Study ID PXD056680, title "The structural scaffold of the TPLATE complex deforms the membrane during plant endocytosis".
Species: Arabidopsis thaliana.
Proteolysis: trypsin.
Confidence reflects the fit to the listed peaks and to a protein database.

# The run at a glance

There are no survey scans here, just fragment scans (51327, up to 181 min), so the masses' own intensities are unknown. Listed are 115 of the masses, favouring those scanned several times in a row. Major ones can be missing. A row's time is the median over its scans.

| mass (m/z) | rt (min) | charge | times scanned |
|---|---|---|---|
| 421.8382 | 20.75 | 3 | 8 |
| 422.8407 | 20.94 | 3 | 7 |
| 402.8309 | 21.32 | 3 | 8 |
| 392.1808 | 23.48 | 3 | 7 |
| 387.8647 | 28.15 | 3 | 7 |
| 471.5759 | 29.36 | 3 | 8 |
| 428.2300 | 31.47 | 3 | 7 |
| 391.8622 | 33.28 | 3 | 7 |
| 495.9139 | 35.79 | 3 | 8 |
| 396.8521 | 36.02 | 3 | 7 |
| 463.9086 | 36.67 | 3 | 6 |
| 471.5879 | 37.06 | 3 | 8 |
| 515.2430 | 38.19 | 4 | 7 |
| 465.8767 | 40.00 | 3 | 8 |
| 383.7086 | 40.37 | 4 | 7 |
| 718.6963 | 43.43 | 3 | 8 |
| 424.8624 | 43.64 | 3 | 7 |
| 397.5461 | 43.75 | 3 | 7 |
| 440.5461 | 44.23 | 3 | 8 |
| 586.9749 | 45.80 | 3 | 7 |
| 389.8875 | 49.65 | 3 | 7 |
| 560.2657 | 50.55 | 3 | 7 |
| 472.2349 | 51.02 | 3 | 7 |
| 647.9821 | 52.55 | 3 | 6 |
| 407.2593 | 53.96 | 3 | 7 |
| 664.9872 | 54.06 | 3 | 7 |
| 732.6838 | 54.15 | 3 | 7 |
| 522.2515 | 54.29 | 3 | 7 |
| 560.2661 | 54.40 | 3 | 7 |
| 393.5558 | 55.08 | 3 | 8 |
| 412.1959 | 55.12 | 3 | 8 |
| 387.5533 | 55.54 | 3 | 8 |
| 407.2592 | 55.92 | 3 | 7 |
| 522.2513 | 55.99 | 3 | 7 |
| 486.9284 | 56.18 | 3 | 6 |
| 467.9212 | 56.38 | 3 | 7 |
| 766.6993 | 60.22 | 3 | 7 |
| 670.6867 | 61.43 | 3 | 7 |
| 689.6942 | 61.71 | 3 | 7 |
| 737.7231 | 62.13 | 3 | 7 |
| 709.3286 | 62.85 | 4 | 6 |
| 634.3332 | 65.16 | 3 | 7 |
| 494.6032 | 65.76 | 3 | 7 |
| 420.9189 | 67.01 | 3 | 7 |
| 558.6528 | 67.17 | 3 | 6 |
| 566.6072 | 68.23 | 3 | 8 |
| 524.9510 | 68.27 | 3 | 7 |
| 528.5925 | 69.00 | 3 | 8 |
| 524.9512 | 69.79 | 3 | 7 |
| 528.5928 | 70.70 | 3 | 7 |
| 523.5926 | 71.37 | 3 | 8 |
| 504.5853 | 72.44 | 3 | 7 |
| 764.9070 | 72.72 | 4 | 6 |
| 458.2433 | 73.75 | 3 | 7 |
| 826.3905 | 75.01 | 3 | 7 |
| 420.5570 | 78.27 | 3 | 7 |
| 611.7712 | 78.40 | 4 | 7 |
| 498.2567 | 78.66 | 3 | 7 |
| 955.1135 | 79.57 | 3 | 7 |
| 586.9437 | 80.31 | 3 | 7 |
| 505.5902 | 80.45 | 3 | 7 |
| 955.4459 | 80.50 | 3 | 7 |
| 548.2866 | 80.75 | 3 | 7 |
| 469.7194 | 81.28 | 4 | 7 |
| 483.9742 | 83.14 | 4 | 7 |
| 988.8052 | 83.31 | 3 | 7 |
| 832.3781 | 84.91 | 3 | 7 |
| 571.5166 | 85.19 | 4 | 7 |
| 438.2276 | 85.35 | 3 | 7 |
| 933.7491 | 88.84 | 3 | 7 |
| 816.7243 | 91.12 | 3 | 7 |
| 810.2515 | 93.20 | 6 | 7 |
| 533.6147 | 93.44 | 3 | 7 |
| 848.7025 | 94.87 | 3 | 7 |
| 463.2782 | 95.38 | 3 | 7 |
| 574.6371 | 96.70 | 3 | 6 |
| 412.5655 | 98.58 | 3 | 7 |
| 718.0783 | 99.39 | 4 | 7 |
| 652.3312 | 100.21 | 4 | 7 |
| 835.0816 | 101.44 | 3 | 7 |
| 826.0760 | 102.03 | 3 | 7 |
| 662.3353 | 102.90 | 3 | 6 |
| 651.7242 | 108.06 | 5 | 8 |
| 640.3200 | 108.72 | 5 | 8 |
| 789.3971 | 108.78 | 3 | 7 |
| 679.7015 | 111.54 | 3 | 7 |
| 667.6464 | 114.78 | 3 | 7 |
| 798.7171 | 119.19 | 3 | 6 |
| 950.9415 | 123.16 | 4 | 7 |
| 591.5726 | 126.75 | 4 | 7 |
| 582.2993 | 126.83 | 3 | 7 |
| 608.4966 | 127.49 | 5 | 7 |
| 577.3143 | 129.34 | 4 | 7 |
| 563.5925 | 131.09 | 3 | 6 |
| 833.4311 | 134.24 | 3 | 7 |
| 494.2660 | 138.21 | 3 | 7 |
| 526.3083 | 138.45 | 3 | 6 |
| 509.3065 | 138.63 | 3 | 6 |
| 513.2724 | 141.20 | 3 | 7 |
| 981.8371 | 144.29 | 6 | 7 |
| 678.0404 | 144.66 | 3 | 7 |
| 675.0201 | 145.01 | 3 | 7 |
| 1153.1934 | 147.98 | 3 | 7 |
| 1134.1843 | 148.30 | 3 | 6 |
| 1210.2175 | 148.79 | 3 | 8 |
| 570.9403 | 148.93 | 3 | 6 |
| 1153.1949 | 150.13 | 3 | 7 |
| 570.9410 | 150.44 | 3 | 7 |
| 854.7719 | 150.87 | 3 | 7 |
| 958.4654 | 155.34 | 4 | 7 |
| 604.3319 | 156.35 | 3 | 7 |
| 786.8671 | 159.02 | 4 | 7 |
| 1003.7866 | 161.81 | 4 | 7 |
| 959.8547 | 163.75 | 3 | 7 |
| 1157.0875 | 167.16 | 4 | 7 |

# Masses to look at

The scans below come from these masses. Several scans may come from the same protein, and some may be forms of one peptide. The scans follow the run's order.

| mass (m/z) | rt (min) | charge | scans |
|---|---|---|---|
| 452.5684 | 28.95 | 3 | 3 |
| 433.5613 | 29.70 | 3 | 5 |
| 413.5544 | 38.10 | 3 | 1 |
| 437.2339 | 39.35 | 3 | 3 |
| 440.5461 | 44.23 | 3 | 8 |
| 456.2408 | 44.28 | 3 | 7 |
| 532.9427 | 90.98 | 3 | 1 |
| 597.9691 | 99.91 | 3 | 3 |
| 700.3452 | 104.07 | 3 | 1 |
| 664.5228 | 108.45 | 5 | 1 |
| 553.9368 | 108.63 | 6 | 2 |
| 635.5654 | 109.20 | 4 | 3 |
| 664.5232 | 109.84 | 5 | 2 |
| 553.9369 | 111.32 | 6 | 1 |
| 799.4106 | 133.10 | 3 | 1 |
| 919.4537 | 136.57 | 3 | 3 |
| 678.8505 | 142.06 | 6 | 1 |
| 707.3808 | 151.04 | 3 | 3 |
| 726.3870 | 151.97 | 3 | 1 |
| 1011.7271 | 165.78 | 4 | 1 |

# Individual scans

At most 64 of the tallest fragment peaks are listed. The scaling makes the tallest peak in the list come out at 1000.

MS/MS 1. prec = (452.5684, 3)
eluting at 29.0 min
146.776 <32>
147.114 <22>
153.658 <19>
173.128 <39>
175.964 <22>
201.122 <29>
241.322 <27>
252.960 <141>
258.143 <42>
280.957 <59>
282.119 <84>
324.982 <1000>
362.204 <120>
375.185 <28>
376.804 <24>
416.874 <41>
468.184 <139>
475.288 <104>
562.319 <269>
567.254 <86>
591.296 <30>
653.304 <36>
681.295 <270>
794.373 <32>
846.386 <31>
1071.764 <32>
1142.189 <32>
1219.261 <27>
Peptide: [Carbamidomethyl]-SHGEVNISLSQK
Reliability: 40%
Could also be: SH[Carbamidomethyl]GEVNISLSQK (30%)
The fragments leave the site open.
Marked peaks, taking the likeliest candidate: y1 (147.114), internal IS-CO (173.128), internal IS (201.122), y2-NH3 (258.143), b2 (282.119), y3 (362.204), b4 (468.184), y4 (475.288), y5 (562.319), b5 (567.254), a6 (653.304), b6 (681.295), b7 (794.373)

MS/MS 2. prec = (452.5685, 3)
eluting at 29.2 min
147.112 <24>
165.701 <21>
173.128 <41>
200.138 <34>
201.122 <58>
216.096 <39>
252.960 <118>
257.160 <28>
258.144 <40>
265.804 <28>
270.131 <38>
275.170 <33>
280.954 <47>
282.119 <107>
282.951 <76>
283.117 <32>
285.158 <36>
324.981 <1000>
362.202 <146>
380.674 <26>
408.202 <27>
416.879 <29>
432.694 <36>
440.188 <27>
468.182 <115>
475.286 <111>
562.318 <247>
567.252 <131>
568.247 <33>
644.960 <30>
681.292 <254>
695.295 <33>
Peptide: [Carbamidomethyl]-SHGEVNISLSQK
Reliability: 45%
Could also be: SH[Carbamidomethyl]GEVNISLSQK (30%)
The fragments leave the site open.
Marked peaks, taking the likeliest candidate: y1 (147.112), internal IS-CO (173.128), internal IS (201.122), internal SQ (216.096), y2-H2O (257.160), y2-NH3 (258.144), y2 (275.170), b2 (282.119), y3 (362.202), b8-NH3 2+ (432.694), a4 (440.188), b4 (468.182), y4 (475.286), y5 (562.318), b5 (567.252), b6 (681.292)

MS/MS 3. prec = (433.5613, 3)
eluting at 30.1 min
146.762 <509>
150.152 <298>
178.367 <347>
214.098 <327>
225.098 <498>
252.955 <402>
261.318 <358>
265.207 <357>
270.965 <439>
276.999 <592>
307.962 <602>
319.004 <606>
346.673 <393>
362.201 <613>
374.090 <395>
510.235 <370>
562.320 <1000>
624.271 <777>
Peptide: SHGEVNISLSQK
Reliability: 90%
Could also be: none close
Marked peaks: b2 (225.098), y3 (362.201), b5 (510.235), y5 (562.320), b6 (624.271)

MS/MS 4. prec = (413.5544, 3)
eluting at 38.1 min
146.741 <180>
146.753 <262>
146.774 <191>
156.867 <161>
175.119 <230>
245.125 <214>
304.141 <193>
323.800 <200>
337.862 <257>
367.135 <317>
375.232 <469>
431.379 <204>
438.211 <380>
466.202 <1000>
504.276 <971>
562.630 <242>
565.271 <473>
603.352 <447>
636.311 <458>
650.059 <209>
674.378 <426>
Peptide: HDGGVVAVELSR
Reliability: 99%
Could also be: none close
Marked peaks: y1 (175.119), y2-NH3 (245.125), b4 (367.135), y3 (375.232), a5 (438.211), b5 (466.202), y4 (504.276), b6 (565.271), y5 (603.352), b7 (636.311), y6 (674.378)

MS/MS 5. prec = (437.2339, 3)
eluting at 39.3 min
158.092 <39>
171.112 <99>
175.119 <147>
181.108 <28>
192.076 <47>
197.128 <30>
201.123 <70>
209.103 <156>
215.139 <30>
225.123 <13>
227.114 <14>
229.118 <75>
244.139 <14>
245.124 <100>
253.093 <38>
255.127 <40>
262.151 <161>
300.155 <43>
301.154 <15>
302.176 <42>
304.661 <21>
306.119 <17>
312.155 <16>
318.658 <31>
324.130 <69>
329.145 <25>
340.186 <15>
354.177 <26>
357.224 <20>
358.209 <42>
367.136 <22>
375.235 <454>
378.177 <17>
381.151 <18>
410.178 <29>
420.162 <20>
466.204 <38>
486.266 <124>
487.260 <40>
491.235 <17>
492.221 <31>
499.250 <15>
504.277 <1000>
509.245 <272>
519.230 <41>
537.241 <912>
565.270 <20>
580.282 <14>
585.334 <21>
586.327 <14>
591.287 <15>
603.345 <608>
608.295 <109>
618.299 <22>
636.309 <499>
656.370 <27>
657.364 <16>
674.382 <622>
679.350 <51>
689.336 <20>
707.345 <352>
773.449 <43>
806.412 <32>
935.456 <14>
Against scan 4, this peptide measures about 71.04 Da heavier. Shared peaks include that scan's y1, y3, y4, y5 and y6. Shifted by that mass: scan 4's b5 to 537.241 (b6 here), b6 to 636.309 (b7 here), b7 to 707.345 (b8 here).
Peptide: AHDGGVVAVELSR
Reliability: 99%
Could also be: none close
Marked peaks: y1-NH3 (158.092), internal VA (171.112), y1 (175.119), a2 (181.108), internal LS (201.123), b2 (209.103), internal VE (229.118), y2-H2O (244.139), y2-NH3 (245.124), internal HD (253.093), y2 (262.151), internal AVE (300.155), y5 2+ (302.176), b3-H2O (306.119), b7 2+ (318.658), b3 (324.130), internal DGGV (329.145), b8 2+ (354.177), y3-H2O (357.224), y3-NH3 (358.209), internal HDGG (367.136), y3 (375.235), b4 (381.151), b5-H2O (420.162), y4-H2O (486.266), y4 (504.277), a6 (509.245), b6-H2O (519.230), b6 (537.241), y5-H2O (585.334), y5 (603.345), b7-H2O (618.299), b7 (636.309), y6-H2O (656.370), y6 (674.382), a8 (679.350), b8-H2O (689.336), b8 (707.345), y7 (773.449), b9 (806.412), b10 (935.456)

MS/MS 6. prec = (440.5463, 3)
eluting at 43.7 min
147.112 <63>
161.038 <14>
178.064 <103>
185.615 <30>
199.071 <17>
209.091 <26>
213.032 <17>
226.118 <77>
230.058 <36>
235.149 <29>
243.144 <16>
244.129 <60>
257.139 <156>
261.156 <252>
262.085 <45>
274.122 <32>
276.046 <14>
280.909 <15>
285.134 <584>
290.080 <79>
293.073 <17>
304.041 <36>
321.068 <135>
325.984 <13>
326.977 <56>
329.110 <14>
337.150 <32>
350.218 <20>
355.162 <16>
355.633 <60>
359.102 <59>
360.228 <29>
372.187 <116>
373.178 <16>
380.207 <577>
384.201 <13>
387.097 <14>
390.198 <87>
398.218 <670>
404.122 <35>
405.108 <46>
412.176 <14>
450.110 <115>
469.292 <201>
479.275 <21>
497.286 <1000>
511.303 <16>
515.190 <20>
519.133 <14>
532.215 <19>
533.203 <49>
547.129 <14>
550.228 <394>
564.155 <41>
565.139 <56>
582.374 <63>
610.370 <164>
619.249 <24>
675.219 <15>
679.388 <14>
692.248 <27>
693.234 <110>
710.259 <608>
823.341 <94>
Peptide: HFLVIC[Carbamidomethyl]C[Carbamidomethyl]ENK
Reliability: 99%
Could also be: none close
Marked peaks: y1 (147.112), y2-H2O (243.144), y2-NH3 (244.129), a2 (257.139), y2 (261.156), internal C[Carbamidomethyl]E-CO (262.085), internal IC[Carbamidomethyl] (274.122), b2 (285.134), internal C[Carbamidomethyl]E (290.080), internal C[Carbamidomethyl]C[Carbamidomethyl]-CO (293.073), internal C[Carbamidomethyl]C[Carbamidomethyl] (321.068), y5 2+ (355.633), internal FLV (360.228), y3-H2O (372.187), b3-H2O (380.207), y3 (390.198), b3 (398.218), internal C[Carbamidomethyl]EN (404.122), y6 2+ (412.176), internal C[Carbamidomethyl]C[Carbamidomethyl]E (450.110), a4 (469.292), b4-H2O (479.275), b4 (497.286), y4-H2O (532.215), y4-NH3 (533.203), y4 (550.228), internal C[Carbamidomethyl]C[Carbamidomethyl]EN (564.155), a5 (582.374), b5 (610.370), y5-H2O (692.248), y5-NH3 (693.234), y5 (710.259), y6 (823.341)

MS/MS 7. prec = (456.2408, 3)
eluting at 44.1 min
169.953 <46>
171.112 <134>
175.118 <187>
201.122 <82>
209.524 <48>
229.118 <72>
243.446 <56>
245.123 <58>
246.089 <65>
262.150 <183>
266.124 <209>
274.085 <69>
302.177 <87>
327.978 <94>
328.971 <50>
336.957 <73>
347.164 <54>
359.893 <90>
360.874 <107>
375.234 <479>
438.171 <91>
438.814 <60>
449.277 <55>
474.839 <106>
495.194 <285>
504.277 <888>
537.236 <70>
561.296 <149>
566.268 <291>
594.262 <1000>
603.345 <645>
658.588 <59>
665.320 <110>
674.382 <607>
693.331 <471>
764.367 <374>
Peptide: AH[Carbamidomethyl]DGGVVAVELSR
Reliability: 40%
Could also be: [Carbamidomethyl]-AHDGGVVAVELSR (30%)
The fragments leave the site open.
Marked peaks, taking the likeliest candidate: internal VA (171.112), y1 (175.118), internal LS (201.122), internal VE (229.118), y2-NH3 (245.123), y2 (262.150), b2 (266.124), y5 2+ (302.177), y3 (375.234), b4 (438.171), b5 (495.194), y4 (504.277), a6 (566.268), b6 (594.262), y5 (603.345), y6 (674.382), b7 (693.331), b8 (764.367)

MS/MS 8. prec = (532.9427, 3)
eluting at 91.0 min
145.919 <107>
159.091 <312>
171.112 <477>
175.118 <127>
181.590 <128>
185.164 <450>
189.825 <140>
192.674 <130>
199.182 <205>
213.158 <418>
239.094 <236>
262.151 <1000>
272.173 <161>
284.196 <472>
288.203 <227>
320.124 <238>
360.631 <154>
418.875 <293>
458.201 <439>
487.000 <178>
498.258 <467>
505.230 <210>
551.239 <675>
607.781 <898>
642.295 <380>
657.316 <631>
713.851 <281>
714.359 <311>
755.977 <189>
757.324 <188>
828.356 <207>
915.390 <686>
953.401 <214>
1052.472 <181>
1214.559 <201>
Peptide: GLLVLWSADHGADSR
Reliability: 99%
Could also be: none close
Marked peaks: Imm-W (159.091), b2 (171.112), y1 (175.118), internal LV-CO (185.164), internal LV (213.158), y2 (262.151), b3 (284.196), y9 2+ (458.201), y5 (505.230), y10 2+ (551.239), y11 2+ (607.781), y6 (642.295), y12 2+ (657.316), y13 2+ (713.851), y13 2+ iso1 (714.359), y7 (757.324), y8 (828.356), y9 (915.390), y11 (1214.559)

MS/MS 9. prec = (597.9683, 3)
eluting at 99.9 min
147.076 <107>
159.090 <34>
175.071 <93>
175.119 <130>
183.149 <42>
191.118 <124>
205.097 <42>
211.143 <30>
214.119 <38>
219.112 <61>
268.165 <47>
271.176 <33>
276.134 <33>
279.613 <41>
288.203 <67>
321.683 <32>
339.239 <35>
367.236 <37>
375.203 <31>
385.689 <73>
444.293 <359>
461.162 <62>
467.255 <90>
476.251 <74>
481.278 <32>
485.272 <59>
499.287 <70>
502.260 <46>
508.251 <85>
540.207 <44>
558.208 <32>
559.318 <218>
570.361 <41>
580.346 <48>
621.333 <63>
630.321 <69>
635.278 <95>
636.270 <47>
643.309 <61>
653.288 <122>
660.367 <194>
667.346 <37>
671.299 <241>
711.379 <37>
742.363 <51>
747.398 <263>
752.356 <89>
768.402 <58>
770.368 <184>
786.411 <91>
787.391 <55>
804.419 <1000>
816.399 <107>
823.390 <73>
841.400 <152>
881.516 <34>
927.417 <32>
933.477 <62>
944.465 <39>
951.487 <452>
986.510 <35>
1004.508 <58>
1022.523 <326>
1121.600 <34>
Peptide: SSGGDGPLVAFGSTDGVIR
Reliability: 99%
Could also be: none close
Marked peaks: a2 (147.076), b2 (175.071), y1 (175.119), internal PL-CO (183.149), internal AF-CO (191.118), internal FG (205.097), internal PL (211.143), internal AF (219.112), internal GPL (268.165), y2-NH3 (271.176), internal AFG (276.134), y2 (288.203), y6-H2O 2+ (321.683), internal GPLV (367.236), internal VAFG (375.203), y4 (444.293), b6 (461.162), y9 2+ (476.251), b7-H2O (540.207), y5 (559.318), b8-H2O (653.288), y6 (660.367), b8 (671.299), y7 (747.398), b9-H2O (752.356), b9 (770.368), y8-H2O (786.411), y8-NH3 (787.391), y8 (804.419), b10-H2O (823.390), b10 (841.400), y9-H2O (933.477), y9 (951.487), y10-H2O (1004.508), y10 (1022.523), y11 (1121.600)

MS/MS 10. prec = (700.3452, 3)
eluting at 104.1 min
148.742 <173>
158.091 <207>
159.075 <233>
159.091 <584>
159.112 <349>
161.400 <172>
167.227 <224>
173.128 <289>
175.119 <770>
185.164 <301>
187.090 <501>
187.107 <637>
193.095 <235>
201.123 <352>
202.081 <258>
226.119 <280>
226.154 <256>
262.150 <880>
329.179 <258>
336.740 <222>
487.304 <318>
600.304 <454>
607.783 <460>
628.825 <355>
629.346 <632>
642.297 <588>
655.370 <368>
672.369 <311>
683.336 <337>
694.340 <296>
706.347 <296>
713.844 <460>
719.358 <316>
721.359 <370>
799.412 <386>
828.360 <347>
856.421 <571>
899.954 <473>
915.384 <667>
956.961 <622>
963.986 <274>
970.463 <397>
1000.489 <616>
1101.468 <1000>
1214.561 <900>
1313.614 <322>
Compared with scan 8, this peptide measures about 502.21 Da heavier. Shared peaks include scan 8's y1, y2, y6, y8, y9, y11, y11 2+ and y13 2+.
Peptide: VSGGSDGLLVLWSADHGADSR
Reliability: 99%
Could also be: none close
Marked peaks: y1-NH3 (158.091), internal SA (159.075), Imm-W (159.091), a2 (159.112), y1 (175.119), b2 (187.107), internal SGG (202.081), b3-H2O (226.119), y2 (262.150), y11 2+ (607.783), y6 (642.297), parent-H2O 3+ (694.340), y13 2+ (713.844), y8 (828.360), y16 2+ (856.421), y17 2+ (899.954), y9 (915.384), y19 2+ (956.961), y20 2+ (1000.489), y10 (1101.468), y11 (1214.561), y12 (1313.614)

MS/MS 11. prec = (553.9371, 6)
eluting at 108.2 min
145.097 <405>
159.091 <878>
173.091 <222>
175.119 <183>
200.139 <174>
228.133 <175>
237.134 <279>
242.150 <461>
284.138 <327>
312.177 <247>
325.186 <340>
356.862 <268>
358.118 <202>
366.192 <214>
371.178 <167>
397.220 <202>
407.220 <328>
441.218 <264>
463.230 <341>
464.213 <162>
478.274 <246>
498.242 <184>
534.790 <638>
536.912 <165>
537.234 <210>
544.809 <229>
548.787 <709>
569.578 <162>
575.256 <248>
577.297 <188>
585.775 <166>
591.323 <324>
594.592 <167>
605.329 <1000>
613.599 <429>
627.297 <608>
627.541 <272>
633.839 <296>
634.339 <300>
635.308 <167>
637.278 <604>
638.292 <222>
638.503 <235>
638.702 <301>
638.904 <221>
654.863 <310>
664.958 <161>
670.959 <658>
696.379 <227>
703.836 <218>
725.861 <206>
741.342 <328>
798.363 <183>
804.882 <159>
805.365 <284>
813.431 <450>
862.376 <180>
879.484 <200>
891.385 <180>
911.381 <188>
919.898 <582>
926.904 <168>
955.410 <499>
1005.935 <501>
Peptide: no confident match

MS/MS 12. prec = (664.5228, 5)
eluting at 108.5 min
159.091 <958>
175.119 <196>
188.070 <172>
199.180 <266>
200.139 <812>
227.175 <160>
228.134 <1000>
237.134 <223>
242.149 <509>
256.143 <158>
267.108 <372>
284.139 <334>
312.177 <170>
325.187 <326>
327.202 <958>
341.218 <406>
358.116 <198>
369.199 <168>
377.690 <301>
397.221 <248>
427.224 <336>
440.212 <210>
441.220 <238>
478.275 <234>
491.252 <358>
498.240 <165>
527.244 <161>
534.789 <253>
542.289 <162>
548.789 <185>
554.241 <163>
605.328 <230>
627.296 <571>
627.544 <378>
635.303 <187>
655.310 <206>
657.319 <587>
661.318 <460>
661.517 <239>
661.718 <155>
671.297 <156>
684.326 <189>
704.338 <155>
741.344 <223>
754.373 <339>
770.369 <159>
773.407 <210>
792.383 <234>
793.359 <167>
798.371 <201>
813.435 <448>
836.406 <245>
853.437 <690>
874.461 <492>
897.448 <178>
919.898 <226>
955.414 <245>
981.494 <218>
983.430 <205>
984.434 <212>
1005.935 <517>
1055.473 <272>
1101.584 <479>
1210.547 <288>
Peptide: IQVHPTHPWLVTADDSDHVSVWNWEH[Carbamidomethyl]R
Reliability: 45%
Could also be: IQVHPTHPWLVTADDSDHVSVWNWE[Carbamidomethyl]HR (10%); IQVHPTHPWLVTADDSDH[Carbamidomethyl]VSVWNWEHR (10%)
The fragments leave the site open.
Marked peaks, taking the likeliest candidate: Imm-W (159.091), y1 (175.119), b2 (242.149), b3 (341.218), y2 (369.199), internal PWL (397.221), b4 (478.275), y3 (498.240), b9 2+ (548.789), b10 2+ (605.328), y9 2+ (635.303), y4 (684.326), y5 (798.371), b7 (813.435), y14 2+ (919.898), y15 2+ (955.414), y6 (984.434), y16 2+ (1005.935), y17 2+ (1055.473)

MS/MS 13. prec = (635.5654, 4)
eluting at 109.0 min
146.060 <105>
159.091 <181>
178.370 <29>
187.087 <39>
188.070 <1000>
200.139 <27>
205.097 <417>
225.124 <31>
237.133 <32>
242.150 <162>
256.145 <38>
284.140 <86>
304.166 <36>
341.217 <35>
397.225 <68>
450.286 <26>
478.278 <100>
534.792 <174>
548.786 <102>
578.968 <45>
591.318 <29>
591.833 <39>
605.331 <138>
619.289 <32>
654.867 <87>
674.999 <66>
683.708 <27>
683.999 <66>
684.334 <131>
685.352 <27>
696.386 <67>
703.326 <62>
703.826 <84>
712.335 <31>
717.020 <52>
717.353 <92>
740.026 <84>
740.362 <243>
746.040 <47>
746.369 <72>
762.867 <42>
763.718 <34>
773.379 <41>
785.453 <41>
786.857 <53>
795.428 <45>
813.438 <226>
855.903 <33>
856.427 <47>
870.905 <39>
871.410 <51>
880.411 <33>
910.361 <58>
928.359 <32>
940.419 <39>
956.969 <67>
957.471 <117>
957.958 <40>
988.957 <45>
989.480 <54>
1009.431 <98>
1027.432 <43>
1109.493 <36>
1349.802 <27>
Peptide: IQVHPTHPWLVTADDSDHVSVW
Reliability: 99%
Could also be: none close
Marked peaks: Imm-W (159.091), y1-H2O (187.087), y1 (205.097), b2-NH3 (225.124), b2 (242.150), y2 (304.166), b3 (341.217), internal PWL (397.225), a4 (450.286), b4 (478.278), b9 2+ (548.786), b10 2+ (605.331), b11 2+ (654.867), b18 3+ (683.999), b18 3+ iso1 (684.334), b12-H2O 2+ (696.386), b19 3+ (717.020), b19 3+ iso1 (717.353), b20 3+ (746.040), b20 3+ iso1 (746.369), b7-H2O (795.428), b7 (813.438), b17 2+ (956.969), b17 2+ iso1 (957.471)

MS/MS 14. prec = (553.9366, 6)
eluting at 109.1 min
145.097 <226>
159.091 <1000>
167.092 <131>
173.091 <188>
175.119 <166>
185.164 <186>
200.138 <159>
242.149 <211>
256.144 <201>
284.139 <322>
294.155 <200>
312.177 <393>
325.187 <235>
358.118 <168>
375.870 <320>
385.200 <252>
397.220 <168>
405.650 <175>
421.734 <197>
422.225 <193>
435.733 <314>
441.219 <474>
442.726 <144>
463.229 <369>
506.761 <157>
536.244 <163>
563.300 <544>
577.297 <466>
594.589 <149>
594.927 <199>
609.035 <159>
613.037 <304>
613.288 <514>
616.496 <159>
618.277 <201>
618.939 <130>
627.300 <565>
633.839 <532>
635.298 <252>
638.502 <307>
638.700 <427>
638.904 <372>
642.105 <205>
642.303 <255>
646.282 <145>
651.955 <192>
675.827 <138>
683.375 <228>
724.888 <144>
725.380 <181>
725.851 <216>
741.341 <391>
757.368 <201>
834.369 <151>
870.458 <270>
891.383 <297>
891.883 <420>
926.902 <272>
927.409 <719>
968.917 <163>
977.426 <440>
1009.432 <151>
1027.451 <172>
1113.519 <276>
Peptide: IQVH[Carbamidomethyl]PTHPWLVTADDSDHVSVWNWEHR
Reliability: 35%
Could also be: IQVHPTH[Carbamidomethyl]PWLVTADDSDHVSVWNWEHR (35%)
The fragments leave the site open.
Marked peaks, taking the likeliest candidate: internal TA-CO (145.097), Imm-W (159.091), internal TA (173.091), y1 (175.119), b2 (242.149), internal PW-CO (256.144), internal PW (284.139), internal VH[Carbamidomethyl] (294.155), y2 (312.177), b9 3+ (385.200), internal PWL (397.220), b7 2+ (435.733), y3 (441.219), b9 2+ (577.297), y14 3+ (594.589), y14 3+ iso1 (594.927), y15 3+ (618.277), y4 (627.300), b10 2+ (633.839), y16 3+ (651.955), b11 2+ (683.375), b12-H2O 2+ (724.888), b12-NH3 2+ (725.380), y5 (741.341), b7 (870.458), y14 2+ (891.383), y14 2+ iso1 (891.883), y15 2+ (926.902), y16-NH3 2+ (968.917), y16 2+ (977.426), y8 (1113.519)

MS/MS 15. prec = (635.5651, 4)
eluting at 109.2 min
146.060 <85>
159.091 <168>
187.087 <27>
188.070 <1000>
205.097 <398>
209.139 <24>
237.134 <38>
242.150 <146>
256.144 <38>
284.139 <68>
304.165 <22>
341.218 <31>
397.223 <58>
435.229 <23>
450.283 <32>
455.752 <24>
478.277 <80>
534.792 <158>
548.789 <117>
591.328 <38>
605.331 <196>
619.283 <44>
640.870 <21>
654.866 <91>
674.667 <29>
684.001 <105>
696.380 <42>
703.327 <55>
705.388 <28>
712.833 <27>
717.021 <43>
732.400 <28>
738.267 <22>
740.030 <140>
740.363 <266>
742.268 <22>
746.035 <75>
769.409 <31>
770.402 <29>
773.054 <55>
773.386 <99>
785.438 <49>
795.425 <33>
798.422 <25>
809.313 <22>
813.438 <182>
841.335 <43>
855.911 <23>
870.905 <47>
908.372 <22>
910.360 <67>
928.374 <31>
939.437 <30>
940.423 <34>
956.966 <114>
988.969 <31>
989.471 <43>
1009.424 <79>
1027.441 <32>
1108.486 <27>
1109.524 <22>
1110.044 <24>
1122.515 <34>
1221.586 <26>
The same precursor as scan 13 and at about the same time. The peaks in common include that scan's b10 2+, b11 2+, b17 2+, b18 3+, b19 3+, b20 3+, y1 and y2.
Peptide: IQVHPTHPWLVTADDSDHVSVW
Reliability: 99%
Could also be: none close
Marked peaks: Imm-W (159.091), y1-H2O (187.087), y1 (205.097), b2 (242.150), y2 (304.165), b3 (341.218), internal PWL (397.223), a4 (450.283), b8 2+ (455.752), b4 (478.277), b9 2+ (548.789), b10 2+ (605.331), b11 2+ (654.866), b18 3+ (684.001), b12-H2O 2+ (696.380), b12 2+ (705.388), b19 3+ (717.021), b13-NH3 2+ (732.400), b20 3+ (746.035), a7 (785.438), b7-H2O (795.425), b14 2+ (798.422), b7 (813.438), b17 2+ (956.966)

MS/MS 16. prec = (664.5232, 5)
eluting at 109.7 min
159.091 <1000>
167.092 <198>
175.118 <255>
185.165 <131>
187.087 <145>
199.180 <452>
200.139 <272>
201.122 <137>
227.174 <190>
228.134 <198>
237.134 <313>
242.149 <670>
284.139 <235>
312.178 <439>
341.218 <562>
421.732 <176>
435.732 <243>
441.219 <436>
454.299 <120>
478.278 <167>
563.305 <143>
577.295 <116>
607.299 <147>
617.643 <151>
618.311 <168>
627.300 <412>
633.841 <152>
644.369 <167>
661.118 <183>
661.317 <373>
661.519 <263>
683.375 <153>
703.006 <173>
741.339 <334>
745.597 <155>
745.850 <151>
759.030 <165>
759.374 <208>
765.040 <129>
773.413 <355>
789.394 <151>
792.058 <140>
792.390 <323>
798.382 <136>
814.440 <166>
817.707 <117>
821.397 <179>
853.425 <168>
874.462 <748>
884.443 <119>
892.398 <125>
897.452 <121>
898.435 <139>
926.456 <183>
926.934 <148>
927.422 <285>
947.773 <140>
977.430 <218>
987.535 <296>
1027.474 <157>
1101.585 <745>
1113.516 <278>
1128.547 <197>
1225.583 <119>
Against scan 13, the neutral mass is about 779.35 Da heavier. The peaks in common include that scan's b2, b3 and b4.
Peptide: IQVHPTH[Carbamidomethyl]PWLVTADDSDHVSVWNWEHR
Reliability: 65%
Could also be: none close
Marked peaks: Imm-W (159.091), y1 (175.118), internal QV-CO (200.139), internal VT (201.122), internal QV (228.134), internal VH (237.134), b2 (242.149), internal PW (284.139), y2 (312.178), b3 (341.218), b7 2+ (435.732), y3 (441.219), b4 (478.278), b9 2+ (577.295), y4 (627.300), b10 2+ (633.841), parent-NH3 5+ (661.118), parent-NH3 5+ iso1 (661.317), parent-NH3 5+ iso2 (661.519), b11 2+ (683.375), b18 3+ (703.006), y5 (741.339), b20 3+ (765.040), b7-NH3 (853.425), b15 2+ (884.443), y6 (927.422), y23 3+ (947.773), y16 2+ (977.430), y8 (1113.516)

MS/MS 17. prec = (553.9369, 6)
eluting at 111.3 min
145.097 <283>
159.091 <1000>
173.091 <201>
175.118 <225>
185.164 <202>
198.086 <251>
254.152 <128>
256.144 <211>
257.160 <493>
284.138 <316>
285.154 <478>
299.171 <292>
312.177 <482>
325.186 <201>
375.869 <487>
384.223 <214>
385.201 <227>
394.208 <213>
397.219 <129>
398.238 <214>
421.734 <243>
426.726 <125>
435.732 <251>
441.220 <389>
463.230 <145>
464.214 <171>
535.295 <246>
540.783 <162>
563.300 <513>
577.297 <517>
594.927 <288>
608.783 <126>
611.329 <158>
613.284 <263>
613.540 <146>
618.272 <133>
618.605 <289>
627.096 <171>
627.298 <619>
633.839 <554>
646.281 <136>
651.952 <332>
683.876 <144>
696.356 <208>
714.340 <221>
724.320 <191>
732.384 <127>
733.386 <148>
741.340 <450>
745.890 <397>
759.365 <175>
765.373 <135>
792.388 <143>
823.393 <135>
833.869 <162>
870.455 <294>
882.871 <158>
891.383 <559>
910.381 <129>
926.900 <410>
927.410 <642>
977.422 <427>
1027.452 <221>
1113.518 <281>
Peptide: [Carbamidomethyl]-IQVHPTHPWLVTADDSDHVSVWNWEHR
Reliability: 75%
Could also be: none close
Marked peaks: internal TA-CO (145.097), Imm-W (159.091), internal TA (173.091), y1 (175.118), internal PW-CO (256.144), internal PW (284.138), b2 (299.171), y2 (312.177), b9 3+ (385.201), internal PWL (397.219), b3 (398.238), b7-H2O 2+ (426.726), b7 2+ (435.732), y3 (441.220), y6 2+ (464.214), b4 (535.295), b9 2+ (577.297), y15 3+ (618.272), y15 3+ iso1 (618.605), y4 (627.298), b10 2+ (633.839), y16 3+ (651.952), y5-NH3 (724.320), internal PTHPWL (732.384), y5 (741.340), y13 2+ (833.869), b7 (870.455), y14-NH3 2+ (882.871), y14 2+ (891.383), y15 2+ (926.900), y15 2+ iso1 (927.410), y16 2+ (977.422), y8 (1113.518)

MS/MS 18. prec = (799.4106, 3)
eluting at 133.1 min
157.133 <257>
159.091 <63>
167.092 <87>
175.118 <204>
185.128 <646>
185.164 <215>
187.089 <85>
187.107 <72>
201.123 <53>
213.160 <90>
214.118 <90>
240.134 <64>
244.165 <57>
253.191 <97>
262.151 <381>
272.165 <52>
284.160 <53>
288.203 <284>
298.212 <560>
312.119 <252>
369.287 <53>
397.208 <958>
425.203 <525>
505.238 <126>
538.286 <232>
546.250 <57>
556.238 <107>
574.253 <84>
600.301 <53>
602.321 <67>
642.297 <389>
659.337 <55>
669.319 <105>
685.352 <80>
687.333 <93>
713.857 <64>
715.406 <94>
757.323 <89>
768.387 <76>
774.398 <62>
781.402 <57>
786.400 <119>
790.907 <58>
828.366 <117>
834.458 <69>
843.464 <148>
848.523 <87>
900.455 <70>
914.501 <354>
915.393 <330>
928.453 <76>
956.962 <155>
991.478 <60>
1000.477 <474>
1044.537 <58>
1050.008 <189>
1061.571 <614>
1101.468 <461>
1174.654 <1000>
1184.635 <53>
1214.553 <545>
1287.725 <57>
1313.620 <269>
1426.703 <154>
Against scan 10, this peptide measures about 297.20 Da heavier. Recurring here: that scan's y8, y9, y10, y11, y12, y13 2+, y19 2+ and y20 2+.
Peptide: ALLVSGGSDGLLVLWSADHGADSR
Reliability: 99%
Could also be: none close
Marked peaks: a2 (157.133), Imm-W (159.091), y1 (175.118), b2 (185.128), internal LV-CO (185.164), internal VS (187.107), internal LV (213.160), y2 (262.151), b3 (298.212), y5 (505.238), y6 (642.297), y13 2+ (713.857), y7 (757.323), y8 (828.366), y9 (915.393), y18 2+ (928.453), y19 2+ (956.962), y20-H2O 2+ (991.478), y20 2+ (1000.477), y21 2+ (1050.008), y10 (1101.468), y11 (1214.553), y12 (1313.620), y13 (1426.703)

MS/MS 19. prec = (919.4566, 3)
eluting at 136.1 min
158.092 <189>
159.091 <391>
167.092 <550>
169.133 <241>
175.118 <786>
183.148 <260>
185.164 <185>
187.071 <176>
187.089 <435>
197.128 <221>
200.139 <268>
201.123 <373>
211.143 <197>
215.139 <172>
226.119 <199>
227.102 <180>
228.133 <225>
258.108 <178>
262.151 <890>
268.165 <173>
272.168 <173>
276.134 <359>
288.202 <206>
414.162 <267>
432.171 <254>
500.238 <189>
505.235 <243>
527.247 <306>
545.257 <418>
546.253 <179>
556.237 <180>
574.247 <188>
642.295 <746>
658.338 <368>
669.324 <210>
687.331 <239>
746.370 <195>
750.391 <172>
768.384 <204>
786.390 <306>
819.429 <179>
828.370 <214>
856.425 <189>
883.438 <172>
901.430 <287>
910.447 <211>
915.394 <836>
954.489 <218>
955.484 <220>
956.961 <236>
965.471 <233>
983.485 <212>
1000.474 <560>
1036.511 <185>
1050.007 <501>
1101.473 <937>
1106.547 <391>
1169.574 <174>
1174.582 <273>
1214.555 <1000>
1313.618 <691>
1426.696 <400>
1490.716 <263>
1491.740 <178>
Relative to scan 18, the neutral mass is about 360.14 Da heavier. Shared peaks include scan 18's y9, y10, y11, y12, y13, y19 2+, y20 2+ and y21 2+. Shifted by that mass: scan 18's b2 to 545.257 (b6 here), b3 to 658.338 (b7 here).
Peptide: SSGEALLVSGGSDGLLVLWSADHGADSR
Reliability: 99%
Could also be: none close
Marked peaks: y1-NH3 (158.092), Imm-W (159.091), y1 (175.118), internal GE (187.071), internal GEA (258.108), y2 (262.151), b5-H2O (414.162), b5 (432.171), y5 (505.235), b6-H2O (527.247), b6 (545.257), y6 (642.295), b7 (658.338), y16 2+ (856.425), b10-H2O (883.438), y9 (915.394), y19 2+ (956.961), y20 2+ (1000.474), y21 2+ (1050.007), y10 (1101.473), y22 2+ (1106.547), y11 (1214.555), y12 (1313.618), y13 (1426.696)

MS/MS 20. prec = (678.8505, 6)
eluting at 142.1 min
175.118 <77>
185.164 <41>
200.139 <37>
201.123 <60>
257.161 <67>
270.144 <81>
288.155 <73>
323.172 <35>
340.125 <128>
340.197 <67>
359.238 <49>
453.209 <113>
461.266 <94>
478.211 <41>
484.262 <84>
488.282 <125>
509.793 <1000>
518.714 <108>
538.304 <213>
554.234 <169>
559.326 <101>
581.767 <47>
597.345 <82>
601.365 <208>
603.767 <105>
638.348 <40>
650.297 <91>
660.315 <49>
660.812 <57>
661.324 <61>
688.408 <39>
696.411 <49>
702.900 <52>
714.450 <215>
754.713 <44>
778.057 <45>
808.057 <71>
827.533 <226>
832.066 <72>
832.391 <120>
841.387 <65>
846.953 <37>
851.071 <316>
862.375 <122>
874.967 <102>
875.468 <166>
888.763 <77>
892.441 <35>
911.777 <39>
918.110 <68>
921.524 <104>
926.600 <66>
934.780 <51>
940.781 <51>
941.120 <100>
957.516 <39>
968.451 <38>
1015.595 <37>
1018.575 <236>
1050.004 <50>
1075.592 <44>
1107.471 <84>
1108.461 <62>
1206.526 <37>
Peptide: DSHIWSIEH[Carbamidomethyl]PTYSALTRPLC[Carbamidomethyl]ELSSLVPPQVLATHR
Reliability: 35%
Could also be: none close
Marked peaks: y1 (175.118), internal SI (201.123), internal LSS-H2O (270.144), internal LSS (288.155), internal PPQ (323.172), b3 (340.125), y9 3+ (340.197), b4 (453.209), y8 2+ (461.266), y4 (484.262), y9 2+ (509.793), y10 2+ (559.326), b9 2+ (581.767), y5 (597.345), y6 (696.411), y13 2+ (702.900), b19 3+ (754.713), b20 3+ (808.057), b14 2+ (841.387), b21 3+ (851.071), b22 3+ (888.763), y8 (921.524), b8 (968.451), y9 (1018.575)

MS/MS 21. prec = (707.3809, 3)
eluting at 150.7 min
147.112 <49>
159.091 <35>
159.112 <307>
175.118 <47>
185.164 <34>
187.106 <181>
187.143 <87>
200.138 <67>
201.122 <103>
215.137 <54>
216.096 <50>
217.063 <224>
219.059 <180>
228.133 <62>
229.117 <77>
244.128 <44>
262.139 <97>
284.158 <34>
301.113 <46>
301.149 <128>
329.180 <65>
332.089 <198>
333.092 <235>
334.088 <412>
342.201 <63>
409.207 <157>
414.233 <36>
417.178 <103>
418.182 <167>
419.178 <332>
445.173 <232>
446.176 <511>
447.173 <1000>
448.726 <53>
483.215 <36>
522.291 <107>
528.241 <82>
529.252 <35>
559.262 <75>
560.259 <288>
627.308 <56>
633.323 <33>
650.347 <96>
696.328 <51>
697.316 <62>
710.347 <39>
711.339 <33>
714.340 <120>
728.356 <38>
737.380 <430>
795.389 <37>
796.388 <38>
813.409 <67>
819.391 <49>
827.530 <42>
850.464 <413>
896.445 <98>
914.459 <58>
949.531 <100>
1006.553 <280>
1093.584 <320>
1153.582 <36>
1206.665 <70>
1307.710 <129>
Peptide: SVNIDNAVTLSGVISQIFDK
Reliability: 99%
Could also be: none close
Marked peaks: y1 (147.112), a2 (159.112), b2 (187.106), internal TL-CO (187.143), internal NI-CO (200.138), internal VT (201.122), internal TL (215.137), internal SQ (216.096), internal NI (228.133), internal ID (229.117), y2-H2O (244.128), y2 (262.139), internal DNA (301.113), b3 (301.149), internal ISQ (329.180), y3 (409.207), b4 (414.233), y4 (522.291), y5-NH3 (633.323), y5 (650.347), b7-H2O (696.328), b7-NH3 (697.316), b7 (714.340), y6 (737.380), b8-H2O (795.389), b8-NH3 (796.388), b8 (813.409), y7 (850.464), b9-H2O (896.445), b9 (914.459), y8 (949.531), y9 (1006.553), y10 (1093.584), b12-H2O (1153.582), y11 (1206.665), y12 (1307.710)

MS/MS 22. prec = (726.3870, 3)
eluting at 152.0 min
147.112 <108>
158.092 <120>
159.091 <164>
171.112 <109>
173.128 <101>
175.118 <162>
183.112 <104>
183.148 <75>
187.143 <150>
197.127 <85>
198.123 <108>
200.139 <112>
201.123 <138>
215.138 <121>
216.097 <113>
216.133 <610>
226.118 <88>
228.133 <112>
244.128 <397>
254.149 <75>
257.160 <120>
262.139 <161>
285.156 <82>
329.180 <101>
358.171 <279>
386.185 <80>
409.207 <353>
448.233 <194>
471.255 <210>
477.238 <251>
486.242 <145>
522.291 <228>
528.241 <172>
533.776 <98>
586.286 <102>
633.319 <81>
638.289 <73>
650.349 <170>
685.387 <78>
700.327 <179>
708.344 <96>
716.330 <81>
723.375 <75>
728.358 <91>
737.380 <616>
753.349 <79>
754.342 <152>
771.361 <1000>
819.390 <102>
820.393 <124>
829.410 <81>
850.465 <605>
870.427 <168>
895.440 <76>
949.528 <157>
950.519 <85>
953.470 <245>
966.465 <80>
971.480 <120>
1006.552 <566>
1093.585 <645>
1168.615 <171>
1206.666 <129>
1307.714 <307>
Against scan 21, this peptide measures about 57.02 Da heavier. Shared peaks include that scan's y5, y6, y7, y8, y9, y10, y11 and y12. Shifted by that mass: that scan's b2 to 244.128, b3 to 358.171, b4 to 471.255, b7 to 771.361, b8 to 870.427.
Peptide: [Carbamidomethyl]-SVNIDNAVTLSGVISQIFDK
Reliability: 60%
Could also be: none close
Marked peaks: y1 (147.112), internal AV (171.112), internal VT-CO (173.128), internal VT-H2O (183.112), internal TL-CO (187.143), internal TL-H2O (197.127), internal NI-CO (200.139), internal VT (201.123), internal TL (215.138), internal SQ (216.097), a2 (216.133), b2-H2O (226.118), internal NI (228.133), b2 (244.128), y2 (262.139), internal NAV (285.156), internal ISQ (329.180), b3 (358.171), y3 (409.207), b4 (471.255), y4 (522.291), b5 (586.286), y5-NH3 (633.319), y5 (650.349), b6 (700.327), y6 (737.380), b7-H2O (753.349), b7 (771.361), y7 (850.465), b8 (870.427), y8 (949.528), b9-H2O (953.470), b9 (971.480), y9 (1006.552), y10 (1093.585), y11 (1206.666), y12 (1307.714)

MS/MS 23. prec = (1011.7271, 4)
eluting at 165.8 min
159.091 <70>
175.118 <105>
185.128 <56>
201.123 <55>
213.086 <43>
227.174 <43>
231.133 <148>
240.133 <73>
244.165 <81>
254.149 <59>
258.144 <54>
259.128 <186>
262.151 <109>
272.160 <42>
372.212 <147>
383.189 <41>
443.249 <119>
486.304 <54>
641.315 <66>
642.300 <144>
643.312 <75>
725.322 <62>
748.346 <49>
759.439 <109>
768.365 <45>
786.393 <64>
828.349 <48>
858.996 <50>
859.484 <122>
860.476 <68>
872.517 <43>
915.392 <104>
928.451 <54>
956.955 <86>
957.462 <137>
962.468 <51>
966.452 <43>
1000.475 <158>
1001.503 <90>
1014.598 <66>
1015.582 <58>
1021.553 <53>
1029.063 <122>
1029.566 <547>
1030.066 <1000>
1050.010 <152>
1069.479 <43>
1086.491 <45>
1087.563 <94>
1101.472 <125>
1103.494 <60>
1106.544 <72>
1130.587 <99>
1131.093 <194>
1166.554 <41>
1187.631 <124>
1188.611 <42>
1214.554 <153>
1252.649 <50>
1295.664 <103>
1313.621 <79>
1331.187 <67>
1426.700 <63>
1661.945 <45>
Relative to scan 19, this peptide measures about 1287.53 Da heavier. Shared peaks include scan 19's y10, y11, y12, y13, y19 2+, y20 2+, y21 2+ and y22 2+.
Peptide: GSIYC[Carbamidomethyl]LMNFMASSGEALLVSGGSDGLLVLWSADHGADSR
Reliability: 90%
Could also be: none close
Marked peaks: Imm-W (159.091), y1 (175.118), b3-H2O (240.133), b3 (258.144), y2 (262.151), y6 (642.300), y8 (828.349), y9 (915.392), y18 2+ (928.451), y19 2+ (956.955), y19 2+ iso1 (957.462), y20 2+ (1000.475), y21 2+ (1050.010), b9 (1086.491), y10 (1101.472), y22 2+ (1106.544), y11 (1214.554), y12 (1313.621), y13 (1426.700)

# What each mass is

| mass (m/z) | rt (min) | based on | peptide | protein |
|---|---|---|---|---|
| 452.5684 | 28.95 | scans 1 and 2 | [Carbamidomethyl]-SHGEVNISLSQK (only a guess) | EIF4G, if the peptide is right |
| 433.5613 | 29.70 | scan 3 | SHGEVNISLSQK | EIF4G |
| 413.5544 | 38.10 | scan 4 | HDGGVVAVELSR | TWD40-2 |
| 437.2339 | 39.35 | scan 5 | AHDGGVVAVELSR | TWD40-2 |
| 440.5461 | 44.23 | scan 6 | HFLVIC[Carbamidomethyl]C[Carbamidomethyl]ENK | TWD40-2 |
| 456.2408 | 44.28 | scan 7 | AH[Carbamidomethyl]DGGVVAVELSR (only a guess) | TWD40-2, if the peptide is right |
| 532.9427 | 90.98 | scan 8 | GLLVLWSADHGADSR | TWD40-2 |
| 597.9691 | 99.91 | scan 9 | SSGGDGPLVAFGSTDGVIR | TWD40-2 |
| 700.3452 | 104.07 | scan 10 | VSGGSDGLLVLWSADHGADSR | TWD40-2 |
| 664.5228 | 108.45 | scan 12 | IQVHPTHPWLVTADDSDHVSVWNWEH[Carbamidomethyl]R (only a guess) | TWD40-2, if the peptide is right |
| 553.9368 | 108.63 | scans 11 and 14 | IQVH[Carbamidomethyl]PTHPWLVTADDSDHVSVWNWEHR (only a guess) | TWD40-2, if the peptide is right |
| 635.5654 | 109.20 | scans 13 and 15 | IQVHPTHPWLVTADDSDHVSVW | TWD40-2 |
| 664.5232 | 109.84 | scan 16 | IQVHPTH[Carbamidomethyl]PWLVTADDSDHVSVWNWEHR (uncertain) | TWD40-2, if the peptide is right |
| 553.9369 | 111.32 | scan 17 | [Carbamidomethyl]-IQVHPTHPWLVTADDSDHVSVWNWEHR (uncertain) | TWD40-2, if the peptide is right |
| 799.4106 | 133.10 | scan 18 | ALLVSGGSDGLLVLWSADHGADSR | TWD40-2 |
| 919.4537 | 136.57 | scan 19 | SSGEALLVSGGSDGLLVLWSADHGADSR | TWD40-2 |
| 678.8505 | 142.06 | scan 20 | DSHIWSIEH[Carbamidomethyl]PTYSALTRPLC[Carbamidomethyl]ELSSLVPPQVLATHR (only a guess) | TWD40-2, if the peptide is right |
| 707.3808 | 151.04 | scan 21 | SVNIDNAVTLSGVISQIFDK | EIF4G |
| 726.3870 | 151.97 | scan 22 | [Carbamidomethyl]-SVNIDNAVTLSGVISQIFDK (uncertain) | EIF4G, if the peptide is right |
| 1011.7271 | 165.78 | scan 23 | GSIYC[Carbamidomethyl]LMNFMASSGEALLVSGGSDGLLVLWSADHGADSR | TWD40-2 |

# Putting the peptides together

- Scans 3 and 21: 2 peptides of Eukaryotic translation initiation factor 4G (EIF4G, Q76E23). These scans cover residues 537-548 and 1120-1139 of its 1727 residues. Scans 1, 2 and 22 may belong here too.
- Scans 4, 5, 6, 8, 9, 10, 13, 15, 18, 19 and 23: 10 peptides of Transducin/WD40 repeat-like superfamily protein (TWD40-2, F4KIH8). These scans cover residues 17-38, 134-143, 176-194, 213-251 and 261-273 of its 1377 residues. Scans 7, 12, 14, 16, 17 and 20 may belong here too.